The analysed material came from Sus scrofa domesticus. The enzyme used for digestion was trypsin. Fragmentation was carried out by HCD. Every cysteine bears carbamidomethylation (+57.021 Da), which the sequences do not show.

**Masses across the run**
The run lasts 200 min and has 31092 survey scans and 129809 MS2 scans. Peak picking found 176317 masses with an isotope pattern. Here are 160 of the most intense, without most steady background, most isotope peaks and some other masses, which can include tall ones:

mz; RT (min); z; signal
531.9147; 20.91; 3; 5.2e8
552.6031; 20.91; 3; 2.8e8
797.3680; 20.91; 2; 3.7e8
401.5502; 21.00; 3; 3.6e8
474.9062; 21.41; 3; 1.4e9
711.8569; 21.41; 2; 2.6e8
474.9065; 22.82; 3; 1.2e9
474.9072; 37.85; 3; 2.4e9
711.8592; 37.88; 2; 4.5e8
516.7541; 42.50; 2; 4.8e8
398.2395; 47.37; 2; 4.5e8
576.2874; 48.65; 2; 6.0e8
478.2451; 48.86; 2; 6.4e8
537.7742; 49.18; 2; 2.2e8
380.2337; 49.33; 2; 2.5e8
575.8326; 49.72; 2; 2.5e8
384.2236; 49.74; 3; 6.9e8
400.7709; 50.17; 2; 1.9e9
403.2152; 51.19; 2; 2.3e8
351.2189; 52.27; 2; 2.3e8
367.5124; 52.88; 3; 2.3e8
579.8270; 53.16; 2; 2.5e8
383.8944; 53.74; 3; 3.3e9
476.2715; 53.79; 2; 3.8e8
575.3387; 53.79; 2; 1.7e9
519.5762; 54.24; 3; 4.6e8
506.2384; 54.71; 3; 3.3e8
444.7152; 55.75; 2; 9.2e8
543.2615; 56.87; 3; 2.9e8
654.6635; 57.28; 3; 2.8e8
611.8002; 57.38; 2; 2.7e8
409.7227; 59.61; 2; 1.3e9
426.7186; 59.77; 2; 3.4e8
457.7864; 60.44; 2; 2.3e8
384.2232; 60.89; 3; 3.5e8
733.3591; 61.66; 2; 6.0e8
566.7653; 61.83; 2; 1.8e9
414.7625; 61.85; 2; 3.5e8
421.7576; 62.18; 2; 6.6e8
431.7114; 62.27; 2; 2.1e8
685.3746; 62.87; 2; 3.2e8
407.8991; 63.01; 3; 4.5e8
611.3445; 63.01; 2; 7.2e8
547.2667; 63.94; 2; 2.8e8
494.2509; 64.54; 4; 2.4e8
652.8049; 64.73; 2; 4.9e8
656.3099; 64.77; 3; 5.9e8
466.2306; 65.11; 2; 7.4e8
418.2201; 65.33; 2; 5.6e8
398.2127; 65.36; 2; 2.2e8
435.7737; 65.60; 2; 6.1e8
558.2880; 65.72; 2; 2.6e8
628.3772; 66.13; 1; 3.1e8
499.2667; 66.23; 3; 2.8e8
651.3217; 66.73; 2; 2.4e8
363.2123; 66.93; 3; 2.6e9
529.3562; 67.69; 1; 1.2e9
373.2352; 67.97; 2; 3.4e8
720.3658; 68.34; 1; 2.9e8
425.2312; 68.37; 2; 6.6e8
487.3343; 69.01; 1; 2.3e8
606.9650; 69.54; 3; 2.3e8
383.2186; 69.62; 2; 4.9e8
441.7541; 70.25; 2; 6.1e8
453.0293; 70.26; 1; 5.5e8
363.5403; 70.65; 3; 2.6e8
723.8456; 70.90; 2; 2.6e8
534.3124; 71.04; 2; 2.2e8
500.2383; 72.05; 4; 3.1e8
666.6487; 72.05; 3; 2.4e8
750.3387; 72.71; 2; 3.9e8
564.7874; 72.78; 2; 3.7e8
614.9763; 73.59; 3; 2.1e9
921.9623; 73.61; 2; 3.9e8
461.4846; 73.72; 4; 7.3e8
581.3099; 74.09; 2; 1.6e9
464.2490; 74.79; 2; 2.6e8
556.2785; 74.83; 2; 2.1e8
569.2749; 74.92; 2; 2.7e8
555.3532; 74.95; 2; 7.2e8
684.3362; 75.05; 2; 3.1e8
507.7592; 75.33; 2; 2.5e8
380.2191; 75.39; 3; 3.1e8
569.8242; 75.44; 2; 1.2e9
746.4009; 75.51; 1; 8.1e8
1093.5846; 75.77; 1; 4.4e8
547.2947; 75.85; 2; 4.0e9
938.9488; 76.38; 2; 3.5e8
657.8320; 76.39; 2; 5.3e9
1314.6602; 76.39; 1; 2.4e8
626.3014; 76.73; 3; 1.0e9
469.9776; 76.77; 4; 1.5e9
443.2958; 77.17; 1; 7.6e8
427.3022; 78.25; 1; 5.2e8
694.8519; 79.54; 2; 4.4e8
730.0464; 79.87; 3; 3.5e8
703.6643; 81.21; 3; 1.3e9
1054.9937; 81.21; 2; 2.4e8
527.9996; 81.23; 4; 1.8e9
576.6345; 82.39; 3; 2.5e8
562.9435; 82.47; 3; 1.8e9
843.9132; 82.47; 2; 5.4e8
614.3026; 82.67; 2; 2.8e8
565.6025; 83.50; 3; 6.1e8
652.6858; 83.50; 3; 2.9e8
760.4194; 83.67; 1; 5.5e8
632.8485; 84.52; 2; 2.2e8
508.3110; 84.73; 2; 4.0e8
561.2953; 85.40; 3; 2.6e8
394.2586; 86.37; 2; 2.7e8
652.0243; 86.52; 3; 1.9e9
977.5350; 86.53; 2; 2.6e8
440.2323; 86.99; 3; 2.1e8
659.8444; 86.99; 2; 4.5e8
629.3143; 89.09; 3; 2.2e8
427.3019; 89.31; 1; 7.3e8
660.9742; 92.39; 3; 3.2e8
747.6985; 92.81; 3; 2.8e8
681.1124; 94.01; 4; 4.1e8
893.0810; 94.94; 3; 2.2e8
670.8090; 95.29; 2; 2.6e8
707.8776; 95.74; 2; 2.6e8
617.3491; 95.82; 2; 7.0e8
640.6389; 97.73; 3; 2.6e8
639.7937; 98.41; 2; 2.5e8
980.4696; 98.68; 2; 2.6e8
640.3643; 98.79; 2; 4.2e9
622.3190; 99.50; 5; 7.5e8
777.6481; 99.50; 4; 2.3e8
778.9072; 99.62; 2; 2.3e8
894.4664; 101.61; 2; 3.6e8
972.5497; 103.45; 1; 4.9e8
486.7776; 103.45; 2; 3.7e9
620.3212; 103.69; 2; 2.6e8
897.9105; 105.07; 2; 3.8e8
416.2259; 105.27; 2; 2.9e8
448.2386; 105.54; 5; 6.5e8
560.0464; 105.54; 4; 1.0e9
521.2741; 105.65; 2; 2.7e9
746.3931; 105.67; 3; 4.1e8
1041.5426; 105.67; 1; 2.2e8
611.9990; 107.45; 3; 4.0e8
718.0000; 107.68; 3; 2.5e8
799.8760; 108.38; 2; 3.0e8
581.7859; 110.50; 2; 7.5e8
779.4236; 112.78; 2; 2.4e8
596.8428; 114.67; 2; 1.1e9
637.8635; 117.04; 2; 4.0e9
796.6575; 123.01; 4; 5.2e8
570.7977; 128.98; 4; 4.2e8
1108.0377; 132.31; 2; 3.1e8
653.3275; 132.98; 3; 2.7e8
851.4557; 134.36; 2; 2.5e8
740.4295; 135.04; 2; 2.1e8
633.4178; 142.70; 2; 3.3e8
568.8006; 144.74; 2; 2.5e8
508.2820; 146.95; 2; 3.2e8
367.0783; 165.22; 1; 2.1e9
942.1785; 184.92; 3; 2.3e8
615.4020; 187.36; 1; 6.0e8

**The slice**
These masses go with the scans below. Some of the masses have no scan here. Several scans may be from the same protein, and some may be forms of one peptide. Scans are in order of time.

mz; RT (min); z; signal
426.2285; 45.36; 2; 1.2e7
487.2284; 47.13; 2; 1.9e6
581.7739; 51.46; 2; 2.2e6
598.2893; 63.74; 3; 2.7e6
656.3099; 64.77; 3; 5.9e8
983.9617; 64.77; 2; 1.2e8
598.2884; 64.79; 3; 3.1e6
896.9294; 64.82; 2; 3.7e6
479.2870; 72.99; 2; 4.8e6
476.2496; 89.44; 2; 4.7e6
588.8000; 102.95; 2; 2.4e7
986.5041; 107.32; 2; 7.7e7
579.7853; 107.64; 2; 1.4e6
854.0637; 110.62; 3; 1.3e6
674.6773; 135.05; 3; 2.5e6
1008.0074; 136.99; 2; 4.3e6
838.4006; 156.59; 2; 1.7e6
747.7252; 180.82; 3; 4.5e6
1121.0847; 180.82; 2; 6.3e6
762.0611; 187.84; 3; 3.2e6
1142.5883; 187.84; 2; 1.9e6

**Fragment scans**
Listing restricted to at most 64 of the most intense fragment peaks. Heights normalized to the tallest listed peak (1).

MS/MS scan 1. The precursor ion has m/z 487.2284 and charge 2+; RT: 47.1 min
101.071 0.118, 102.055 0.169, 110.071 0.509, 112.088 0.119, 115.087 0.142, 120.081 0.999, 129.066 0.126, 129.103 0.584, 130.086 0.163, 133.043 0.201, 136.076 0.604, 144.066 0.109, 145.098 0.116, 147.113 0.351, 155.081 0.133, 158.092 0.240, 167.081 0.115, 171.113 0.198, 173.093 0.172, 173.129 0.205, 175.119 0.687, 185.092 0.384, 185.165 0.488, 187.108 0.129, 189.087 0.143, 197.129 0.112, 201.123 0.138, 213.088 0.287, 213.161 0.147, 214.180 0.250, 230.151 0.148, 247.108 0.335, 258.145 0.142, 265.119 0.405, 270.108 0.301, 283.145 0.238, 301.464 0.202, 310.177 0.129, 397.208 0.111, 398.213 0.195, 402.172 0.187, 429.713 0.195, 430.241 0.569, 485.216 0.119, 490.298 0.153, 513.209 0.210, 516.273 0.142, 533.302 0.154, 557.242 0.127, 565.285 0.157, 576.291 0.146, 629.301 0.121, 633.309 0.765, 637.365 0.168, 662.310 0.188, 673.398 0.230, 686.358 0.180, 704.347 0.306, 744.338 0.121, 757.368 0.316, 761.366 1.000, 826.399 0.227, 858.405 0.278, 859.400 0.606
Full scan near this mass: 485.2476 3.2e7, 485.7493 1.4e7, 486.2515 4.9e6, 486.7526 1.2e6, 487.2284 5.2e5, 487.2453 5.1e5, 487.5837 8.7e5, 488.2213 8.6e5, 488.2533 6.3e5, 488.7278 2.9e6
Peak labels:
101.07	immonium Q
112.09	immonium R-NH3
158.09	y(1)-NH3
175.12	y(1)
185.09	a(2)
213.09	b(2)
270.11	b(3)
429.71	y(8)++
576.29	y(4)
633.31	y(5)
704.35	y(6)
744.34	y(7)-NH3
761.37	y(7)
Putative IDs:
1) DPGAGQSWR (99%)
From: C-type mannose receptor 2 (A0A480YGB5)

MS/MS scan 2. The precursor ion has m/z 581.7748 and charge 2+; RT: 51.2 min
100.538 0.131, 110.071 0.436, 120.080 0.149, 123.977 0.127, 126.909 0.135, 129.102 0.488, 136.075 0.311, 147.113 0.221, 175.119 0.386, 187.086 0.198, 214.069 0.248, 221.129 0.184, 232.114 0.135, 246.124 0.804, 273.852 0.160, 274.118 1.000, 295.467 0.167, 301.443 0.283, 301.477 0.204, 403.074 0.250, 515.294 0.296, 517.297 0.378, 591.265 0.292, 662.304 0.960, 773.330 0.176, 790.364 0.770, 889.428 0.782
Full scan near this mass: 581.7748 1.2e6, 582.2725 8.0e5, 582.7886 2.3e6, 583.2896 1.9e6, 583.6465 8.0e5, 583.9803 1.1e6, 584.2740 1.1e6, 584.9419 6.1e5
Peak labels:
175.12	y(1)
246.12	a(2)
274.12	b(2)
591.27	y(5)
662.30	y(6)
773.33	y(7)-NH3
790.36	y(7)
889.43	y(8)
Putative IDs:
1) SWVQAQGACR (99%)
From: C-type mannose receptor 2 (A0A480YGB5)

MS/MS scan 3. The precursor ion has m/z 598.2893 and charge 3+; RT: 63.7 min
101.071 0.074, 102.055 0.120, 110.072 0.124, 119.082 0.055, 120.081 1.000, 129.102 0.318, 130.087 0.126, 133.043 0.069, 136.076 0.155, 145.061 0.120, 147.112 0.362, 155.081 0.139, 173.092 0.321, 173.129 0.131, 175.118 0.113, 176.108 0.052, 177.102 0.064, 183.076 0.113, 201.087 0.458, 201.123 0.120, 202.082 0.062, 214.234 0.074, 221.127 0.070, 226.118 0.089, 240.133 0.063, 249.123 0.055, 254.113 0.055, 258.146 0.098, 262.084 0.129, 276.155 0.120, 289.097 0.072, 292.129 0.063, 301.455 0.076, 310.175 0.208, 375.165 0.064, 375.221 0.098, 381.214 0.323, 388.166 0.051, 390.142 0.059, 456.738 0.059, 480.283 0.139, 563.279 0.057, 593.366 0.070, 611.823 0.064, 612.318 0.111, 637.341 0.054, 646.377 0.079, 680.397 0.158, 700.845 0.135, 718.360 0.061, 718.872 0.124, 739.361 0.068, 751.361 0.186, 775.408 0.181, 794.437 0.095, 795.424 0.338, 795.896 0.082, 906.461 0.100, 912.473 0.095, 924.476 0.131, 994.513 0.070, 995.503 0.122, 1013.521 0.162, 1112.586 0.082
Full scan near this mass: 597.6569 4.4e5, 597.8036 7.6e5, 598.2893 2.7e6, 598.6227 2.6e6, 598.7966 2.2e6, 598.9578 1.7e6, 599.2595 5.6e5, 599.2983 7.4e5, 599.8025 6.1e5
Peak labels:
101.07	immonium Q
102.06	immonium E
110.07	immonium H
120.08	immonium F
129.10	y(1)-H2O
130.09	y(1)-NH3
133.04	immonium C(cam)
145.06	b(2)
147.11	y(1)
258.15	y(2)-H2O
276.16	y(2)
292.13	b(3)
375.17	b(4)-H2O
375.22	y(3)
390.14	internal-TCQ
456.74	y(8)++
611.82	y(11)-H2O++
612.32	y(11)-NH3++
646.38	y(6)
700.85	y(12)++
751.36	y(13)++
775.41	y(7)
912.47	y(8)
995.50	y(9)-H2O
1013.52	y(9)
1112.59	y(10)
Putative IDs:
1) SGFTCQVTHEGTIVEK (99%)
From: Ig lambda chain C region (P01846)

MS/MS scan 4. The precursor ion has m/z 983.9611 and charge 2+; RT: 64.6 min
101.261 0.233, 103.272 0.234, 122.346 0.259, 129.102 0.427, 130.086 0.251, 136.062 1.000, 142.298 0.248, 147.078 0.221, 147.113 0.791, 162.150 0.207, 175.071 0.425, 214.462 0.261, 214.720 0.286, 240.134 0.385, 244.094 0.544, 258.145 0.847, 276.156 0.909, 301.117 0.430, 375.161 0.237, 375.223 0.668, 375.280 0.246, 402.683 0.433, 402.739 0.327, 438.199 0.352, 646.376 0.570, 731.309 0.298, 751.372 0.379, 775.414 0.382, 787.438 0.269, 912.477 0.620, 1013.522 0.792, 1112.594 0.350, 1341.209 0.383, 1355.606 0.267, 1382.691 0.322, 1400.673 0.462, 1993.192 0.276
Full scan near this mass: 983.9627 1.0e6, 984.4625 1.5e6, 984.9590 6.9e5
Relative to scan 3, this peptide measures about 174.06 Da heavier. Recurring here: scan 3's y(2), y(3), y(6), y(7), y(8), y(9), y(10) and y(13)++.
Peak labels:
129.10	y(1)-H2O
130.09	y(1)-NH3
147.08	a(2)
147.11	y(1)
175.07	b(2)
244.09	b(3)-H2O
258.15	y(2)-H2O
276.16	y(2)
301.12	b(4)-H2O
375.22	y(3)
646.38	y(6)
731.31	b(14)-H2O++
751.37	y(13)++
775.41	y(7)
912.48	y(8)
1013.52	y(9)
1112.59	y(10)
1400.67	y(12)
Putative IDs:
1) SSSGFTCQVTHEGTIVEK (99%)
From: Ig lambda chain C region (P01846)

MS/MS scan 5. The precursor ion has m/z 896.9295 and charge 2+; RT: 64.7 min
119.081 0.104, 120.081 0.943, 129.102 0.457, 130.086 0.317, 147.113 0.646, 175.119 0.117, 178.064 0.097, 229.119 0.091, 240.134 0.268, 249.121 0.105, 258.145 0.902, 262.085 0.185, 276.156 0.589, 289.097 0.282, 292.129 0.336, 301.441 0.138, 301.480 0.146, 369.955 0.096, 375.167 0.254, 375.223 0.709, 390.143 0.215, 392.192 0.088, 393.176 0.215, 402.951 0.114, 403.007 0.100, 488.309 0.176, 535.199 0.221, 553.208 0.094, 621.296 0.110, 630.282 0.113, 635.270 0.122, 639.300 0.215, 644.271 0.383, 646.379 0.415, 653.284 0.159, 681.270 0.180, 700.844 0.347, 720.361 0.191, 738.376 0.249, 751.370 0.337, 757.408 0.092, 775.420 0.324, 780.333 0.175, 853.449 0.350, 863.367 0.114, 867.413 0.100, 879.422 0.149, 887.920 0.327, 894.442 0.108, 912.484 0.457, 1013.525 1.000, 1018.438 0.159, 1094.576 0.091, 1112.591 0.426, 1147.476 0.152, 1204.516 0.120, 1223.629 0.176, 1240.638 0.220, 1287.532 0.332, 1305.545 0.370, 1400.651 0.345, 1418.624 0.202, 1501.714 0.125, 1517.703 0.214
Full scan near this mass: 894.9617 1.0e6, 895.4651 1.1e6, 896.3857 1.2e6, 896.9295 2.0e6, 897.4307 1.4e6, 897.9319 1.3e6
Same neutral mass as scan 3, in a different charge state. Recurring here: scan 3's y(3), y(6), y(7), y(8), y(9), y(10), y(12)++ and y(13)++.
Peak labels:
120.08	immonium F
129.10	y(1)-H2O
130.09	y(1)-NH3
147.11	y(1)
229.12	internal-VE
249.12	internal-FT
258.15	y(2)-H2O
262.09	internal-TC
276.16	y(2)
289.10	internal-CQ
292.13	b(3)
375.17	b(4)-H2O
375.22	y(3)
390.14	internal-TCQ
393.18	b(4)
488.31	y(4)
535.20	b(5)-H2O
553.21	b(5)
644.27	b(12)-H2O++
646.38	y(6)
653.28	b(12)++
681.27	b(6)
700.84	y(12)++
751.37	y(13)++
757.41	y(7)-H2O
775.42	y(7)
780.33	b(7)
863.37	b(8)-H2O
887.92	precursor-H2O++
912.48	y(8)
1013.53	y(9)
1018.44	b(9)
1094.58	y(10)-H2O
1112.59	y(10)
1147.48	b(10)
1204.52	b(11)
1223.63	y(11)-NH3
1240.64	y(11)
1287.53	b(12)-H2O
1305.55	b(12)
1400.65	b(13)-H2O
1418.62	b(13)
1501.71	y(13)
1517.70	b(14)
Putative IDs:
1) SGFTCQVTHEGTIVEK (99%)
From: Ig lambda chain C region (P01846)

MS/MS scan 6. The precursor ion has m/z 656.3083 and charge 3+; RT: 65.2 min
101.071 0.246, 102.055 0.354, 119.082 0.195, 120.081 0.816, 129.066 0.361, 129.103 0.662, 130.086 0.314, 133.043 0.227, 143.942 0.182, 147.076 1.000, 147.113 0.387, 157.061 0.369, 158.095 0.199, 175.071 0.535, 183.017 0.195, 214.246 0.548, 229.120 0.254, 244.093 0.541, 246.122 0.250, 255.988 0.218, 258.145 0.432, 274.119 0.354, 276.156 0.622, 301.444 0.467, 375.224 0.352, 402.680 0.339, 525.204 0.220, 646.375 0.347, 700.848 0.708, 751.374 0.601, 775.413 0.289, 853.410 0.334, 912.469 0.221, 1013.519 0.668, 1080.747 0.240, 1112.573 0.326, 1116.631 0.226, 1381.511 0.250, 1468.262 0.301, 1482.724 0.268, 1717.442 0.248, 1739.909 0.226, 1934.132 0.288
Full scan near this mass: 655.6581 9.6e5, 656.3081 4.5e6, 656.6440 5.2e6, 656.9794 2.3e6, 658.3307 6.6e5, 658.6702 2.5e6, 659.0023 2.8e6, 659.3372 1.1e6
The same neutral mass as scan 4, at another charge. The peaks in common include scan 4's y(2), y(3), y(6), y(7), y(8), y(9), y(10) and y(13)++.
Peak labels:
101.07	immonium Q
102.06	immonium E
120.08	immonium F
129.10	y(1)-H2O
130.09	y(1)-NH3
133.04	immonium C(cam)
147.08	a(2)
147.11	y(1)
157.06	b(2)-H2O
175.07	b(2)
229.12	internal-VE
244.09	b(3)-H2O
258.15	y(2)-H2O
276.16	y(2)
375.22	y(3)
646.38	y(6)
700.85	y(12)++
751.37	y(13)++
775.41	y(7)
853.41	y(15)++
912.47	y(8)
1013.52	y(9)
1112.57	y(10)
Putative IDs:
1) SSSGFTCQVTHEGTIVEK (99%)
From: Ig lambda chain C region (P01846)

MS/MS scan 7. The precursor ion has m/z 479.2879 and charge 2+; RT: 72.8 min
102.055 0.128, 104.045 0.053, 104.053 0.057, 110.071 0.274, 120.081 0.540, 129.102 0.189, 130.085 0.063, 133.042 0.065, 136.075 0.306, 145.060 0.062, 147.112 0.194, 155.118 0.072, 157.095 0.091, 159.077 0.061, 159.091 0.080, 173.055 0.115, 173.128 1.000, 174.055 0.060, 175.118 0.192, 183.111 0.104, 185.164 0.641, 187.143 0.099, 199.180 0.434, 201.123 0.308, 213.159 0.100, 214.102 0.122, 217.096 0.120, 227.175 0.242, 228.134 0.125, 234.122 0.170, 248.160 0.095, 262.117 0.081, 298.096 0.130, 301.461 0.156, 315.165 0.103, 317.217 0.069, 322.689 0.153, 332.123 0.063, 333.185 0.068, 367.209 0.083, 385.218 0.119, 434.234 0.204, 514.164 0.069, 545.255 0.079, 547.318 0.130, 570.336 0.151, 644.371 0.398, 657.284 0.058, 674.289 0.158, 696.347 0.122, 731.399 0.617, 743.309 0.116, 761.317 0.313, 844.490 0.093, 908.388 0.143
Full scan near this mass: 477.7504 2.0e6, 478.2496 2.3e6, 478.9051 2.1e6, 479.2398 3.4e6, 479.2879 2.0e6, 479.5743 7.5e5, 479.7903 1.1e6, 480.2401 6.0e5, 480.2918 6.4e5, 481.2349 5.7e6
Peak labels:
175.12	y(1)
199.18	a(2)
227.18	b(2)
322.69	y(6)++
333.19	y(3)
434.23	y(4)
547.32	y(5)
644.37	y(6)
731.40	y(7)
844.49	y(8)
Putative IDs:
1) LLSPLTSAR (99%)
From: Ribonucleoprotein PTB-binding 1 (LOC100526209, A0A8D0PCD8)

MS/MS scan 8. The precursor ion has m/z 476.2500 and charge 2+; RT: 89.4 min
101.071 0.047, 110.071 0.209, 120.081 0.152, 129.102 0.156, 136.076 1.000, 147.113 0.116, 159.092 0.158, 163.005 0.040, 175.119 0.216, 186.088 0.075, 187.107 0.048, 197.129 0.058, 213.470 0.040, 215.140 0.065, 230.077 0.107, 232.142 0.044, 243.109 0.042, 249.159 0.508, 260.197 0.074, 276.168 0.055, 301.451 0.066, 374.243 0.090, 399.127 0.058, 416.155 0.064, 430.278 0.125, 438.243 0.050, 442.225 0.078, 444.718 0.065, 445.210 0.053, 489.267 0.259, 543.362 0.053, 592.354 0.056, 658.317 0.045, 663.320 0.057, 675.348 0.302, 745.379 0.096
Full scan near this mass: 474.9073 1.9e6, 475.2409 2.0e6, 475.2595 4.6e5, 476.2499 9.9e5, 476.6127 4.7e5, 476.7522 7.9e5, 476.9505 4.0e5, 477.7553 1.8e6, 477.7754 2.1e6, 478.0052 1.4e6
Peak labels:
129.10	y(1)-H2O
136.08	immonium Y
147.11	y(1)
159.09	immonium W
230.08	internal-DN
249.16	a(2)
260.20	y(2)
374.24	y(3)
416.16	internal-WDN
489.27	y(4)
658.32	y(5)-NH3
675.35	y(5)
Putative IDs:
1) YLWDNIK (98%)
From: L1 transposable element RRM domain-containing protein (A0A8D1WSD0)

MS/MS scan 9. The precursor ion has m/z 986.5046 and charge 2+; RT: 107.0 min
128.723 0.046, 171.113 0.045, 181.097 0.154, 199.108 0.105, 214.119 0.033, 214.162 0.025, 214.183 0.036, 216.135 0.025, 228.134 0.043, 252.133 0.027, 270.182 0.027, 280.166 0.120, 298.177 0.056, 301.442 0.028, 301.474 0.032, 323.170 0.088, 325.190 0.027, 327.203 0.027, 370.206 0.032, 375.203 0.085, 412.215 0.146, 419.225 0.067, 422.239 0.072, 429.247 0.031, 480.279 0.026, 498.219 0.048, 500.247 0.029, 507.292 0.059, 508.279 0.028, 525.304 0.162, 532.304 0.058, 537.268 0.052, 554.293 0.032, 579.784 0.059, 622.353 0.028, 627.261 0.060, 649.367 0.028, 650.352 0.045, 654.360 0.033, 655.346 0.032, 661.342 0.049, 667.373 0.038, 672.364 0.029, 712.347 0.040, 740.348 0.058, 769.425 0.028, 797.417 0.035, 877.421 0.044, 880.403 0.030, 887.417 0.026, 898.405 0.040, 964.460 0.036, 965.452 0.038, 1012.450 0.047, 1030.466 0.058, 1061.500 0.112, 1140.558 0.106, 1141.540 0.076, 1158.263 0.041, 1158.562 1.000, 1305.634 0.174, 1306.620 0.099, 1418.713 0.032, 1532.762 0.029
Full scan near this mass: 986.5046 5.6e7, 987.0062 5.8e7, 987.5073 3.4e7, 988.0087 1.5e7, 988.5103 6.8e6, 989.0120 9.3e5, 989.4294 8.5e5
Peak labels:
171.11	internal-LG
181.10	internal-PT-H2O
199.11	internal-PT
214.12	internal-VN
228.13	internal-NL
280.17	internal-PTV-H2O
298.18	internal-PTV
323.17	b(4)-H2O
327.20	internal-VNL
375.20	internal-NLF
412.22	internal-PTVN
419.23	y(4)
422.24	b(5)-H2O
498.22	internal-PPSSE
525.30	internal-PTVNL
532.30	y(5)
537.27	b(6)-NH3
554.29	b(6)
579.78	y(11)++
627.26	internal-PPSSEE
649.37	b(7)-H2O
650.35	b(7)-NH3
661.34	y(6)
667.37	b(7)
797.42	b(8)-NH3
877.42	y(8)
964.46	y(9)
1061.50	y(10)
1140.56	y(11)-H2O
1141.54	y(11)-NH3
1158.56	y(11)
1305.63	y(12)
1418.71	y(13)
1532.76	y(14)
Putative IDs:
1) AAPTVNLFPPSSEELGTNK (99%)
From: Ig lambda chain C region (P01846)

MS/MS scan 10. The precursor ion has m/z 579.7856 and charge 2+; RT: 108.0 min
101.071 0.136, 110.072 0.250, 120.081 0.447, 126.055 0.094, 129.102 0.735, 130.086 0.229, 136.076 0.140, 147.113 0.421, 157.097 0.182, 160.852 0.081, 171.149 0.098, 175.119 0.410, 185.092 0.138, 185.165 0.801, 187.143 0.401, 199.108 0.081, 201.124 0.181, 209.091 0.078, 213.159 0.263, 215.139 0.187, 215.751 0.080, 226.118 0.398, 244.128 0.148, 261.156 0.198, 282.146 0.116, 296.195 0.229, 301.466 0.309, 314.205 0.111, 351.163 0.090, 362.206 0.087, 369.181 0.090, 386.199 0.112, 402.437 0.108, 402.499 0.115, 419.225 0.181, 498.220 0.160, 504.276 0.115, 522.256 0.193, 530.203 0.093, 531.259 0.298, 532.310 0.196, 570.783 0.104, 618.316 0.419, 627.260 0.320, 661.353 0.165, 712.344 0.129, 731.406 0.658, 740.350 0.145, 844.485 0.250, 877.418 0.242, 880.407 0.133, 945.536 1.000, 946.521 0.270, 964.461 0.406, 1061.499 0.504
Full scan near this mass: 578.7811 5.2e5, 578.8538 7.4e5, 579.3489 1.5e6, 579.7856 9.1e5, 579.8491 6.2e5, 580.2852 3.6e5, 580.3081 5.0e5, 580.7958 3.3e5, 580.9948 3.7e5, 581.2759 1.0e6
Against scan 9, the neutral mass is about 813.44 Da lighter. Recurring here: scan 9's y(4), y(5), y(6), y(8) and y(9).
Peak labels:
129.10	y(1)-H2O
130.09	y(1)-NH3
147.11	y(1)
244.13	y(2)-NH3
261.16	y(2)
282.15	b(3)
351.16	b(4)-H2O
362.21	y(3)
369.18	b(4)
419.23	y(4)
498.22	b(5)
522.26	y(10)-H2O++
531.26	y(10)++
532.31	y(5)
570.78	precursor-H2O++
627.26	b(6)
661.35	y(6)
740.35	b(7)
877.42	y(8)
880.41	b(9)-H2O
964.46	y(9)
Putative IDs:
1) PPSSEELGTNK (99%)
From: Ig lambda chain C region (P01846)

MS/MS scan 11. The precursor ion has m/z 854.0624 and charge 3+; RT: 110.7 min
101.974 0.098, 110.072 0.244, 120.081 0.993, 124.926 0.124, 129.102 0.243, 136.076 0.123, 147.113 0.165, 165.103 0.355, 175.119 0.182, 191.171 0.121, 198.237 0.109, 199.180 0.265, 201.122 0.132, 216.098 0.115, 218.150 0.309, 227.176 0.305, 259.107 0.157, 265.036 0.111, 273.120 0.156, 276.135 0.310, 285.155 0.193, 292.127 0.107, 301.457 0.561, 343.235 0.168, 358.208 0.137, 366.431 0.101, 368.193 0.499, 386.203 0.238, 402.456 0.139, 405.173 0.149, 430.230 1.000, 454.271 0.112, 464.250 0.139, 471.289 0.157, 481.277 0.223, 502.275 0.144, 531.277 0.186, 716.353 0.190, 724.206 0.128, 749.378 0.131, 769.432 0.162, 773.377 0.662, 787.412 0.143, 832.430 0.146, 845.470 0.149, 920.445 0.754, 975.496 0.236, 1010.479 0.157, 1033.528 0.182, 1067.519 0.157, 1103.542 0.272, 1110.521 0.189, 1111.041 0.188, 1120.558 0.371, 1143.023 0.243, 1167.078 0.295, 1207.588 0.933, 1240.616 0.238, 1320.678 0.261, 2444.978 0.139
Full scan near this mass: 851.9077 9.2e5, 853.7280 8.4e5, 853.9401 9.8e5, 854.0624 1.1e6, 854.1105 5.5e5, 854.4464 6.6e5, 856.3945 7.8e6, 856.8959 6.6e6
Peak labels:
110.07	immonium H
120.08	immonium F
136.08	immonium Y
175.12	y(1)
259.11	b(2)-NH3
276.14	b(2)
405.17	b(3)
502.28	y(4)
787.41	y(6)
975.50	y(8)
1103.54	y(9)
1240.62	y(10)
Putative IDs:
1) FQEAEYQFFEHQSTWVQAQR picked at isotope +1 (90%)
From: C-type mannose receptor 2 (A0A480YGB5)

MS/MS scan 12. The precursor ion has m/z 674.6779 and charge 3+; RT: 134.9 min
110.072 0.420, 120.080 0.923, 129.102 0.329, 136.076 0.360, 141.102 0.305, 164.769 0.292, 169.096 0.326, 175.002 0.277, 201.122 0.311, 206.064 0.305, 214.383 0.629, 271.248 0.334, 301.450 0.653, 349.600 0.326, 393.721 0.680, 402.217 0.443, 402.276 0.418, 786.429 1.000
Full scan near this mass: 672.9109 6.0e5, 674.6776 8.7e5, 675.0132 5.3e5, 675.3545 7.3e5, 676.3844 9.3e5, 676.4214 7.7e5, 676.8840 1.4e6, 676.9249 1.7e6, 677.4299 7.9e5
Peak labels: -
Putative IDs: not identified

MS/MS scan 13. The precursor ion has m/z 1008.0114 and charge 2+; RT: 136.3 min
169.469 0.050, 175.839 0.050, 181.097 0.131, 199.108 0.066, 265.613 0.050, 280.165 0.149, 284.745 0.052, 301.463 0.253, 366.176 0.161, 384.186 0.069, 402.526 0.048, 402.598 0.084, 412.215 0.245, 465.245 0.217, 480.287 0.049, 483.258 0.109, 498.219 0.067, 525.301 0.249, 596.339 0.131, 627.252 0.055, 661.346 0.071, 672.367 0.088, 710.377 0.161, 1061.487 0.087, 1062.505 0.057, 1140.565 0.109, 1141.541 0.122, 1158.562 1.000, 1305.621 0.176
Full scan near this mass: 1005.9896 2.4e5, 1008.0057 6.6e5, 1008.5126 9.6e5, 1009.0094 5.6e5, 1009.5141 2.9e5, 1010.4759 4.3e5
Peak labels:
181.10	internal-PT-H2O
199.11	internal-PT
366.18	b(4)-H2O
384.19	b(4)
412.22	internal-PTVN
465.25	b(5)-H2O
483.26	b(5)
498.22	internal-PPSSE
525.30	internal-PTVNL
661.35	y(6)
672.37	internal-PTVNLF
710.38	b(7)
1141.54	y(11)-NH3
1158.56	y(11)
1305.62	y(12)
Putative IDs:
1) [Carbamyl]-AAPTVNLFPPSSEELGTNK (40%)
From: Ig lambda chain C region (P01846), if the peptide is right

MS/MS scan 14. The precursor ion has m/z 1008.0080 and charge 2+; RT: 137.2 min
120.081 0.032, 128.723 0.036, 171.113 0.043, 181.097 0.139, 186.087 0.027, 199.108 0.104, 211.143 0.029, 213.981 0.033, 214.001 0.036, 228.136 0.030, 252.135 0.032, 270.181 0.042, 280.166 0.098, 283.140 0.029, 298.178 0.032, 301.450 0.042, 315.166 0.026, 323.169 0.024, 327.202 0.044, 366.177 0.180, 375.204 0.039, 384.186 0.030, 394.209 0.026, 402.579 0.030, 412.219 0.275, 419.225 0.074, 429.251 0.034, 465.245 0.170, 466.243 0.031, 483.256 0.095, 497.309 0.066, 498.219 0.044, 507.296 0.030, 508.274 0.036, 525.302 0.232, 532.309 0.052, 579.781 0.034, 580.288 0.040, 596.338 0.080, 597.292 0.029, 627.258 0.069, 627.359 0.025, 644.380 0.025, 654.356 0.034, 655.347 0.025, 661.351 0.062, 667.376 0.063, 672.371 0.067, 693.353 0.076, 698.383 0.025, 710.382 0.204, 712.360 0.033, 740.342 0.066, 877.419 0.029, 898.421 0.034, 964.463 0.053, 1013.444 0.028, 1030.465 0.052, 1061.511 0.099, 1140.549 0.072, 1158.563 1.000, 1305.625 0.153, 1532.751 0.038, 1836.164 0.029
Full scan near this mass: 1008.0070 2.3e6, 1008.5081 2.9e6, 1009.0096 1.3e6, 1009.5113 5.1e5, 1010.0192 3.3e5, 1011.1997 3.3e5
Relative to scan 9, the neutral mass is about 43.01 Da heavier. Shared peaks include that scan's y(6), y(8), y(9), y(10), y(11), y(11)++, y(12) and y(14). Shifted by that mass: that scan's b(6) to 597.29, b(7) to 710.38.
Peak labels:
120.08	immonium F
171.11	internal-LG
181.10	internal-PT-H2O
186.09	b(2)
199.11	internal-PT
228.14	internal-NL
280.17	internal-PTV-H2O
283.14	b(3)
298.18	internal-PTV
315.17	internal-TVN
327.20	internal-VNL
366.18	b(4)-H2O
375.20	internal-NLF
384.19	b(4)
412.22	internal-PTVN
419.23	y(4)
465.25	b(5)-H2O
483.26	b(5)
498.22	internal-PPSSE
525.30	internal-PTVNL
532.31	y(5)
579.78	y(11)++
580.29	y(11)++ iso1
597.29	b(6)
627.26	internal-PPSSEE
661.35	y(6)
672.37	internal-PTVNLF
693.35	b(7)-NH3
710.38	b(7)
877.42	y(8)
964.46	y(9)
1061.51	y(10)
1140.55	y(11)-H2O
1158.56	y(11)
1305.63	y(12)
1532.75	y(14)
Putative IDs:
1) [Carbamyl]-AAPTVNLFPPSSEELGTNK (90%)
From: Ig lambda chain C region (P01846)

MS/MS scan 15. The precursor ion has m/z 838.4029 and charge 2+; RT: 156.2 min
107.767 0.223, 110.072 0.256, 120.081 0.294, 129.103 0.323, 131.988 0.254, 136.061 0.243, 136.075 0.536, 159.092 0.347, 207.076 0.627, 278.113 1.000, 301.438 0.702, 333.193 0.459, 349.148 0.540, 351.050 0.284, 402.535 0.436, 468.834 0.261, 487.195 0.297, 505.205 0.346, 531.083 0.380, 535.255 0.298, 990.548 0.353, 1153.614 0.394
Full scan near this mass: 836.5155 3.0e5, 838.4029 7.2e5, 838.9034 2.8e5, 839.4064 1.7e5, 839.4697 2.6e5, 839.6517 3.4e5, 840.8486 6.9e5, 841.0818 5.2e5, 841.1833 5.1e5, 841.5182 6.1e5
Peak labels:
129.10	y(1)-H2O
136.08	immonium Y
159.09	immonium W
207.08	b(1)
278.11	b(2)
333.19	y(2)
349.15	b(3)
505.21	b(5)-H2O
535.26	y(4)
Putative IDs:
1) [Carbamyl]-YAASSYLALSASDWK (40%)
From: Ig lambda chain C region (P01846), if the peptide is right

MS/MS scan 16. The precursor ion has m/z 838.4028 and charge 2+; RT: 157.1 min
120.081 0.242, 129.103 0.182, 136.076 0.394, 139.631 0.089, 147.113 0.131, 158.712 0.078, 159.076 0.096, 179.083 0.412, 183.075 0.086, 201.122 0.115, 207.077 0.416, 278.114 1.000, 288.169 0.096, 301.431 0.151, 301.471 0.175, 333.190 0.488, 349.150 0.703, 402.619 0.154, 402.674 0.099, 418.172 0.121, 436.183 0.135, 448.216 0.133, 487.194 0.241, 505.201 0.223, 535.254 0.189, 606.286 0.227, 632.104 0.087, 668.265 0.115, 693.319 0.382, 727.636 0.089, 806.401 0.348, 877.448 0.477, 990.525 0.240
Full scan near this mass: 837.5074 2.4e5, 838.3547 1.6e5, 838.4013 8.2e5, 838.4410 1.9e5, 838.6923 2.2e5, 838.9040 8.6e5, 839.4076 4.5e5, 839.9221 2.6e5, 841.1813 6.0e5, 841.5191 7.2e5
Peak labels:
129.10	y(1)-H2O
136.08	immonium Y
147.11	y(1)
159.08	internal-AS
179.08	a(1)
201.12	internal-LS
207.08	b(1)
278.11	b(2)
333.19	y(2)
349.15	b(3)
418.17	b(4)-H2O
436.18	b(4)
448.22	y(3)
505.20	b(5)-H2O
535.25	y(4)
606.29	y(5)
668.27	b(6)-H2O
693.32	y(6)
806.40	y(7)
877.45	y(8)
990.53	y(9)
Putative IDs:
1) [Carbamyl]-YAASSYLALSASDWK (90%)
From: Ig lambda chain C region (P01846)

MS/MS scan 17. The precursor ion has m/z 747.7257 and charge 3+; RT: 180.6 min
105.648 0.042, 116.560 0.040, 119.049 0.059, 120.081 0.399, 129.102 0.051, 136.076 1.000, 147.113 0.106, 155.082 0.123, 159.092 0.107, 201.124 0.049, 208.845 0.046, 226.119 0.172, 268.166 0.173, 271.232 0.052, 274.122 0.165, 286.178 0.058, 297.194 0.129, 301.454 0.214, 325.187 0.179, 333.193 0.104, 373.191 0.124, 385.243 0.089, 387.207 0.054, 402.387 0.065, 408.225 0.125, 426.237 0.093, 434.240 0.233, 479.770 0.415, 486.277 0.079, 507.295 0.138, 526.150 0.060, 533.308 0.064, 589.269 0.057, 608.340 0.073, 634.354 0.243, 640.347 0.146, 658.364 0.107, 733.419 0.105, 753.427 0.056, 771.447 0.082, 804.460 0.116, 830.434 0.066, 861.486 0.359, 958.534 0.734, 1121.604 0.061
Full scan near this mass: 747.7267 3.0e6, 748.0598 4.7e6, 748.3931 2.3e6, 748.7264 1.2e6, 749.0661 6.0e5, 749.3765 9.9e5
Peak labels:
120.08	immonium F
129.10	y(1)-H2O
136.08	immonium Y
147.11	y(1)
155.08	b(2)-H2O
159.09	immonium W
201.12	internal-IS
226.12	internal-PGA
268.17	b(3)-H2O
274.12	internal-CL
286.18	b(3)
325.19	internal-PGAV
333.19	y(2)
373.19	internal-LVC
385.24	b(4)
387.21	internal-CLI
426.24	internal-PGAVT
434.24	y(3)
479.77	y(9)++
486.28	internal-LVCL
533.31	y(4)
634.35	y(5)
640.35	b(6)-H2O
658.36	b(6)
733.42	y(6)
753.43	b(7)-H2O
771.45	b(7)
804.46	y(7)
861.49	y(8)
958.53	y(9)
1121.60	y(10)
Putative IDs:
1) ATLVCLISDFYPGAVTVTWK (99%)
From: Ig lambda chain C region (P01846)

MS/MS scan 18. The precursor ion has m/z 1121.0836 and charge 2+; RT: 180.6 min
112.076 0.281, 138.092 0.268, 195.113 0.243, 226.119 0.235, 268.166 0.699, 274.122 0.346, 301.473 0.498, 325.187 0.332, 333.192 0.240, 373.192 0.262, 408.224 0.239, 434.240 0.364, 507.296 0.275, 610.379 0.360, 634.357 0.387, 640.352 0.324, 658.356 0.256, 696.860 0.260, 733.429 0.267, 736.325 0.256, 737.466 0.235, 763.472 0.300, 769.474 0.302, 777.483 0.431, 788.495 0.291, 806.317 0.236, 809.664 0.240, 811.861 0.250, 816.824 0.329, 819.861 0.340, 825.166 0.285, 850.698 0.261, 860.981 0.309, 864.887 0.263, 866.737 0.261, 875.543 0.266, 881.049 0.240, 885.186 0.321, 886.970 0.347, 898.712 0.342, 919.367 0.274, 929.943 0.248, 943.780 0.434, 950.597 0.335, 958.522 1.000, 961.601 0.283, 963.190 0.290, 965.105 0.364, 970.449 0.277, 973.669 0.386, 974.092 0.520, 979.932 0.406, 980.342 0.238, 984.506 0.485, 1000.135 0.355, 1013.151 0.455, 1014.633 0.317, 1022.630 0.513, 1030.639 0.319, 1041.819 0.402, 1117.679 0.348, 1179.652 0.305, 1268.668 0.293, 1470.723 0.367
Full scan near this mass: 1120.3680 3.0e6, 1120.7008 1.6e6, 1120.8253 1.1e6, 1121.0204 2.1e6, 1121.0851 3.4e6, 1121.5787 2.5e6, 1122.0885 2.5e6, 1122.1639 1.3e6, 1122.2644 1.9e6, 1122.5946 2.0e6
The same neutral mass as scan 17, at another charge and at about the same time. The peaks in common include scan 17's b(6), y(2), y(3), y(5) and y(6).
Peak labels:
268.17	b(3)-H2O
333.19	y(2)
434.24	y(3)
634.36	y(5)
640.35	b(6)-H2O
658.36	b(6)
733.43	y(6)
1268.67	y(11)
1470.72	y(13)
Putative IDs:
1) ATLVCLISDFYPGAVTVTWK (90%)
From: Ig lambda chain C region (P01846)

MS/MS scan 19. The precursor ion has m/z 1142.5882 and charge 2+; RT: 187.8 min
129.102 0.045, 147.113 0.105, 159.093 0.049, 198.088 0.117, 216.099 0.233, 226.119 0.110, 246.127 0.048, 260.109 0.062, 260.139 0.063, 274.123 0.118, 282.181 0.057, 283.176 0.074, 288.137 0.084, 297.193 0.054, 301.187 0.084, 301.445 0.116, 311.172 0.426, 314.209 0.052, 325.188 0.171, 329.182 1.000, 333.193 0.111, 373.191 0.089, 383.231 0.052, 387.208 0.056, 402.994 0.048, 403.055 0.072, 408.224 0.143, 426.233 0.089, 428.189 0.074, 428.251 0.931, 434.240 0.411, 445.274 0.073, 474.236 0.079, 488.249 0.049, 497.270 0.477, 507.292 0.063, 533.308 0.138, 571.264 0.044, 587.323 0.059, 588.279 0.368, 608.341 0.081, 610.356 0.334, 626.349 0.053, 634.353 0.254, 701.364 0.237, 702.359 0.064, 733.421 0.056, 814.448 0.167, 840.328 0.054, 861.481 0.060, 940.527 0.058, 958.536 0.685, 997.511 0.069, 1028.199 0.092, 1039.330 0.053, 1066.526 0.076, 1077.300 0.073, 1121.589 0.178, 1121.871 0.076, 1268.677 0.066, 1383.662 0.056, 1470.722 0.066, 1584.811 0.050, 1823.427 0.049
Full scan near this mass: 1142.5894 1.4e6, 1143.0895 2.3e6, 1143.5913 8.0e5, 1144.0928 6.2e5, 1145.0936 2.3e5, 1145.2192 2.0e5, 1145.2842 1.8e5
Compared with scan 17, the neutral mass is about 43.01 Da heavier. The peaks in common include that scan's y(2), y(3), y(4), y(5), y(6), y(8), y(9) and y(10). Shifted by that mass: scan 17's b(3) to 329.18, b(4) to 428.25, b(6) to 701.36, b(7) to 814.45.
Peak labels:
129.10	y(1)-H2O
147.11	y(1)
159.09	immonium W
198.09	b(2)-H2O
216.10	b(2)
226.12	internal-PGA
246.13	internal-CL-CO
274.12	internal-CL
301.19	a(3)
311.17	b(3)-H2O
314.21	internal-TLV
325.19	internal-PGAV
329.18	b(3)
333.19	y(2)
373.19	internal-LVC
387.21	internal-CLI
426.23	internal-PGAVT
428.25	b(4)
434.24	y(3)
474.24	internal-TLVC
488.25	internal-TVTW
533.31	y(4)
588.28	b(5)
634.35	y(5)
701.36	b(6)
733.42	y(6)
814.45	b(7)
861.48	y(8)
940.53	y(9)-H2O
958.54	y(9)
1121.59	y(10)
1268.68	y(11)
1470.72	y(13)
Putative IDs:
1) [Carbamyl]-ATLVCLISDFYPGAVTVTWK (90%)
From: Ig lambda chain C region (P01846)

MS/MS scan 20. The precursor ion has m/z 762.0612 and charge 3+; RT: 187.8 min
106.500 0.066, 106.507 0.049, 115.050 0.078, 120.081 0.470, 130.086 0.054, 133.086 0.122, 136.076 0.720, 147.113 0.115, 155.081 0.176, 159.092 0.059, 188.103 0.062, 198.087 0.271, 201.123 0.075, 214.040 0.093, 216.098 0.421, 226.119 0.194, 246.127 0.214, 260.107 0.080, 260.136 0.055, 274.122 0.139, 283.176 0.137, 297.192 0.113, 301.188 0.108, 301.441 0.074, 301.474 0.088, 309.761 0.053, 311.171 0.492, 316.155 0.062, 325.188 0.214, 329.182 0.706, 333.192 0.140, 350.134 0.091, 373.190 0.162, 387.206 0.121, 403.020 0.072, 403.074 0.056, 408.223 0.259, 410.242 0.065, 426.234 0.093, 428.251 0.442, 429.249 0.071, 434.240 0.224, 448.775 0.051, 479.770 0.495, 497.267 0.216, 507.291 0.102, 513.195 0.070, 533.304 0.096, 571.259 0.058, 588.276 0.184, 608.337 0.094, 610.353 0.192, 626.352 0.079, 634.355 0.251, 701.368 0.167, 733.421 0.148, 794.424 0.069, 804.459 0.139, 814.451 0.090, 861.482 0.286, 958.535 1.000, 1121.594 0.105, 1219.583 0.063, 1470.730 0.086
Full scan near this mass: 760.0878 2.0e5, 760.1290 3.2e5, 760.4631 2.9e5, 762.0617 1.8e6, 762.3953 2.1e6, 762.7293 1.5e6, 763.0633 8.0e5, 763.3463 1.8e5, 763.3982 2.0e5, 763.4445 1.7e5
Same neutral mass as scan 19, in a different charge state and at about the same time. Recurring here: scan 19's y(3), y(4), y(5), y(6), y(8), y(9), y(10) and y(13).
Peak labels:
115.05	b(1)
120.08	immonium F
130.09	y(1)-NH3
136.08	immonium Y
147.11	y(1)
155.08	internal-PG
159.09	immonium W
188.10	a(2)
198.09	b(2)-H2O
201.12	internal-IS
216.10	b(2)
226.12	internal-PGA
246.13	internal-CL-CO
260.11	internal-VC
274.12	internal-CL
301.19	a(3)
311.17	b(3)-H2O
325.19	internal-PGAV
329.18	b(3)
333.19	y(2)
350.13	internal-SDF
373.19	internal-LVC
387.21	internal-CLI
410.24	b(4)-H2O
426.23	internal-PGAVT
428.25	b(4)
434.24	y(3)
479.77	y(9)++
513.20	internal-SDFY
533.30	y(4)
588.28	b(5)
634.36	y(5)
701.37	b(6)
733.42	y(6)
804.46	y(7)
814.45	b(7)
861.48	y(8)
958.54	y(9)
1121.59	y(10)
1470.73	y(13)
Putative IDs:
1) [Carbamyl]-ATLVCLISDFYPGAVTVTWK (90%)
From: Ig lambda chain C region (P01846)

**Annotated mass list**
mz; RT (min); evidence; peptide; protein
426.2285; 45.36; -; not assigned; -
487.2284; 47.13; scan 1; DPGAGQSWR; C-type mannose receptor 2 (A0A480YGB5)
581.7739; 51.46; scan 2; SWVQAQGACR; C-type mannose receptor 2 (A0A480YGB5)
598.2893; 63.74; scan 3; SGFTCQVTHEGTIVEK; Ig lambda chain C region (P01846)
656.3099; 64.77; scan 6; SSSGFTCQVTHEGTIVEK; Ig lambda chain C region (P01846)
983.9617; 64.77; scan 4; SSSGFTCQVTHEGTIVEK; Ig lambda chain C region (P01846)
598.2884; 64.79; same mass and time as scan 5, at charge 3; SGFTCQVTHEGTIVEK; Ig lambda chain C region (P01846)
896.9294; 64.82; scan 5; SGFTCQVTHEGTIVEK; Ig lambda chain C region (P01846)
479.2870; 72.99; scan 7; LLSPLTSAR; Ribonucleoprotein PTB-binding 1 (A0A8D0PCD8)
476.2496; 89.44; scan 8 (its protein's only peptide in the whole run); YLWDNIK; L1 transposable element RRM domain-containing protein (A0A8D1WSD0) (rests on one peptide)
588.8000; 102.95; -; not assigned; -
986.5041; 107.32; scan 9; AAPTVNLFPPSSEELGTNK; Ig lambda chain C region (P01846)
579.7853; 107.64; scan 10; PPSSEELGTNK; Ig lambda chain C region (P01846)
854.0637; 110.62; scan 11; FQEAEYQFFEHQSTWVQAQR picked at isotope +1; C-type mannose receptor 2 (A0A480YGB5)
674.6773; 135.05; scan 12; not assigned; -
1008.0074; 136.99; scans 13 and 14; [Carbamyl]-AAPTVNLFPPSSEELGTNK; Ig lambda chain C region (P01846)
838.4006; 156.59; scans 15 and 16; [Carbamyl]-YAASSYLALSASDWK; Ig lambda chain C region (P01846)
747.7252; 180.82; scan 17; ATLVCLISDFYPGAVTVTWK; Ig lambda chain C region (P01846)
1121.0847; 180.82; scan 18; ATLVCLISDFYPGAVTVTWK; Ig lambda chain C region (P01846)
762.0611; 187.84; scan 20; [Carbamyl]-ATLVCLISDFYPGAVTVTWK; Ig lambda chain C region (P01846)
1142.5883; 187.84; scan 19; [Carbamyl]-ATLVCLISDFYPGAVTVTWK; Ig lambda chain C region (P01846)

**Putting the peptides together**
- Scans 1, 2 and 11: 3 peptides of C-type mannose receptor 2 (A0A480YGB5). These scans cover residues 702-711, 758-766 and 839-858 of its 1485 residues.
- Scans 3, 4, 5, 6, 9, 10, 14, 16, 17, 18, 19 and 20: 6 peptides of Ig lambda chain C region (P01846). These scans cover residues 4-42 and 65-97 of its 105 residues. Scans 13 and 15 may belong here too.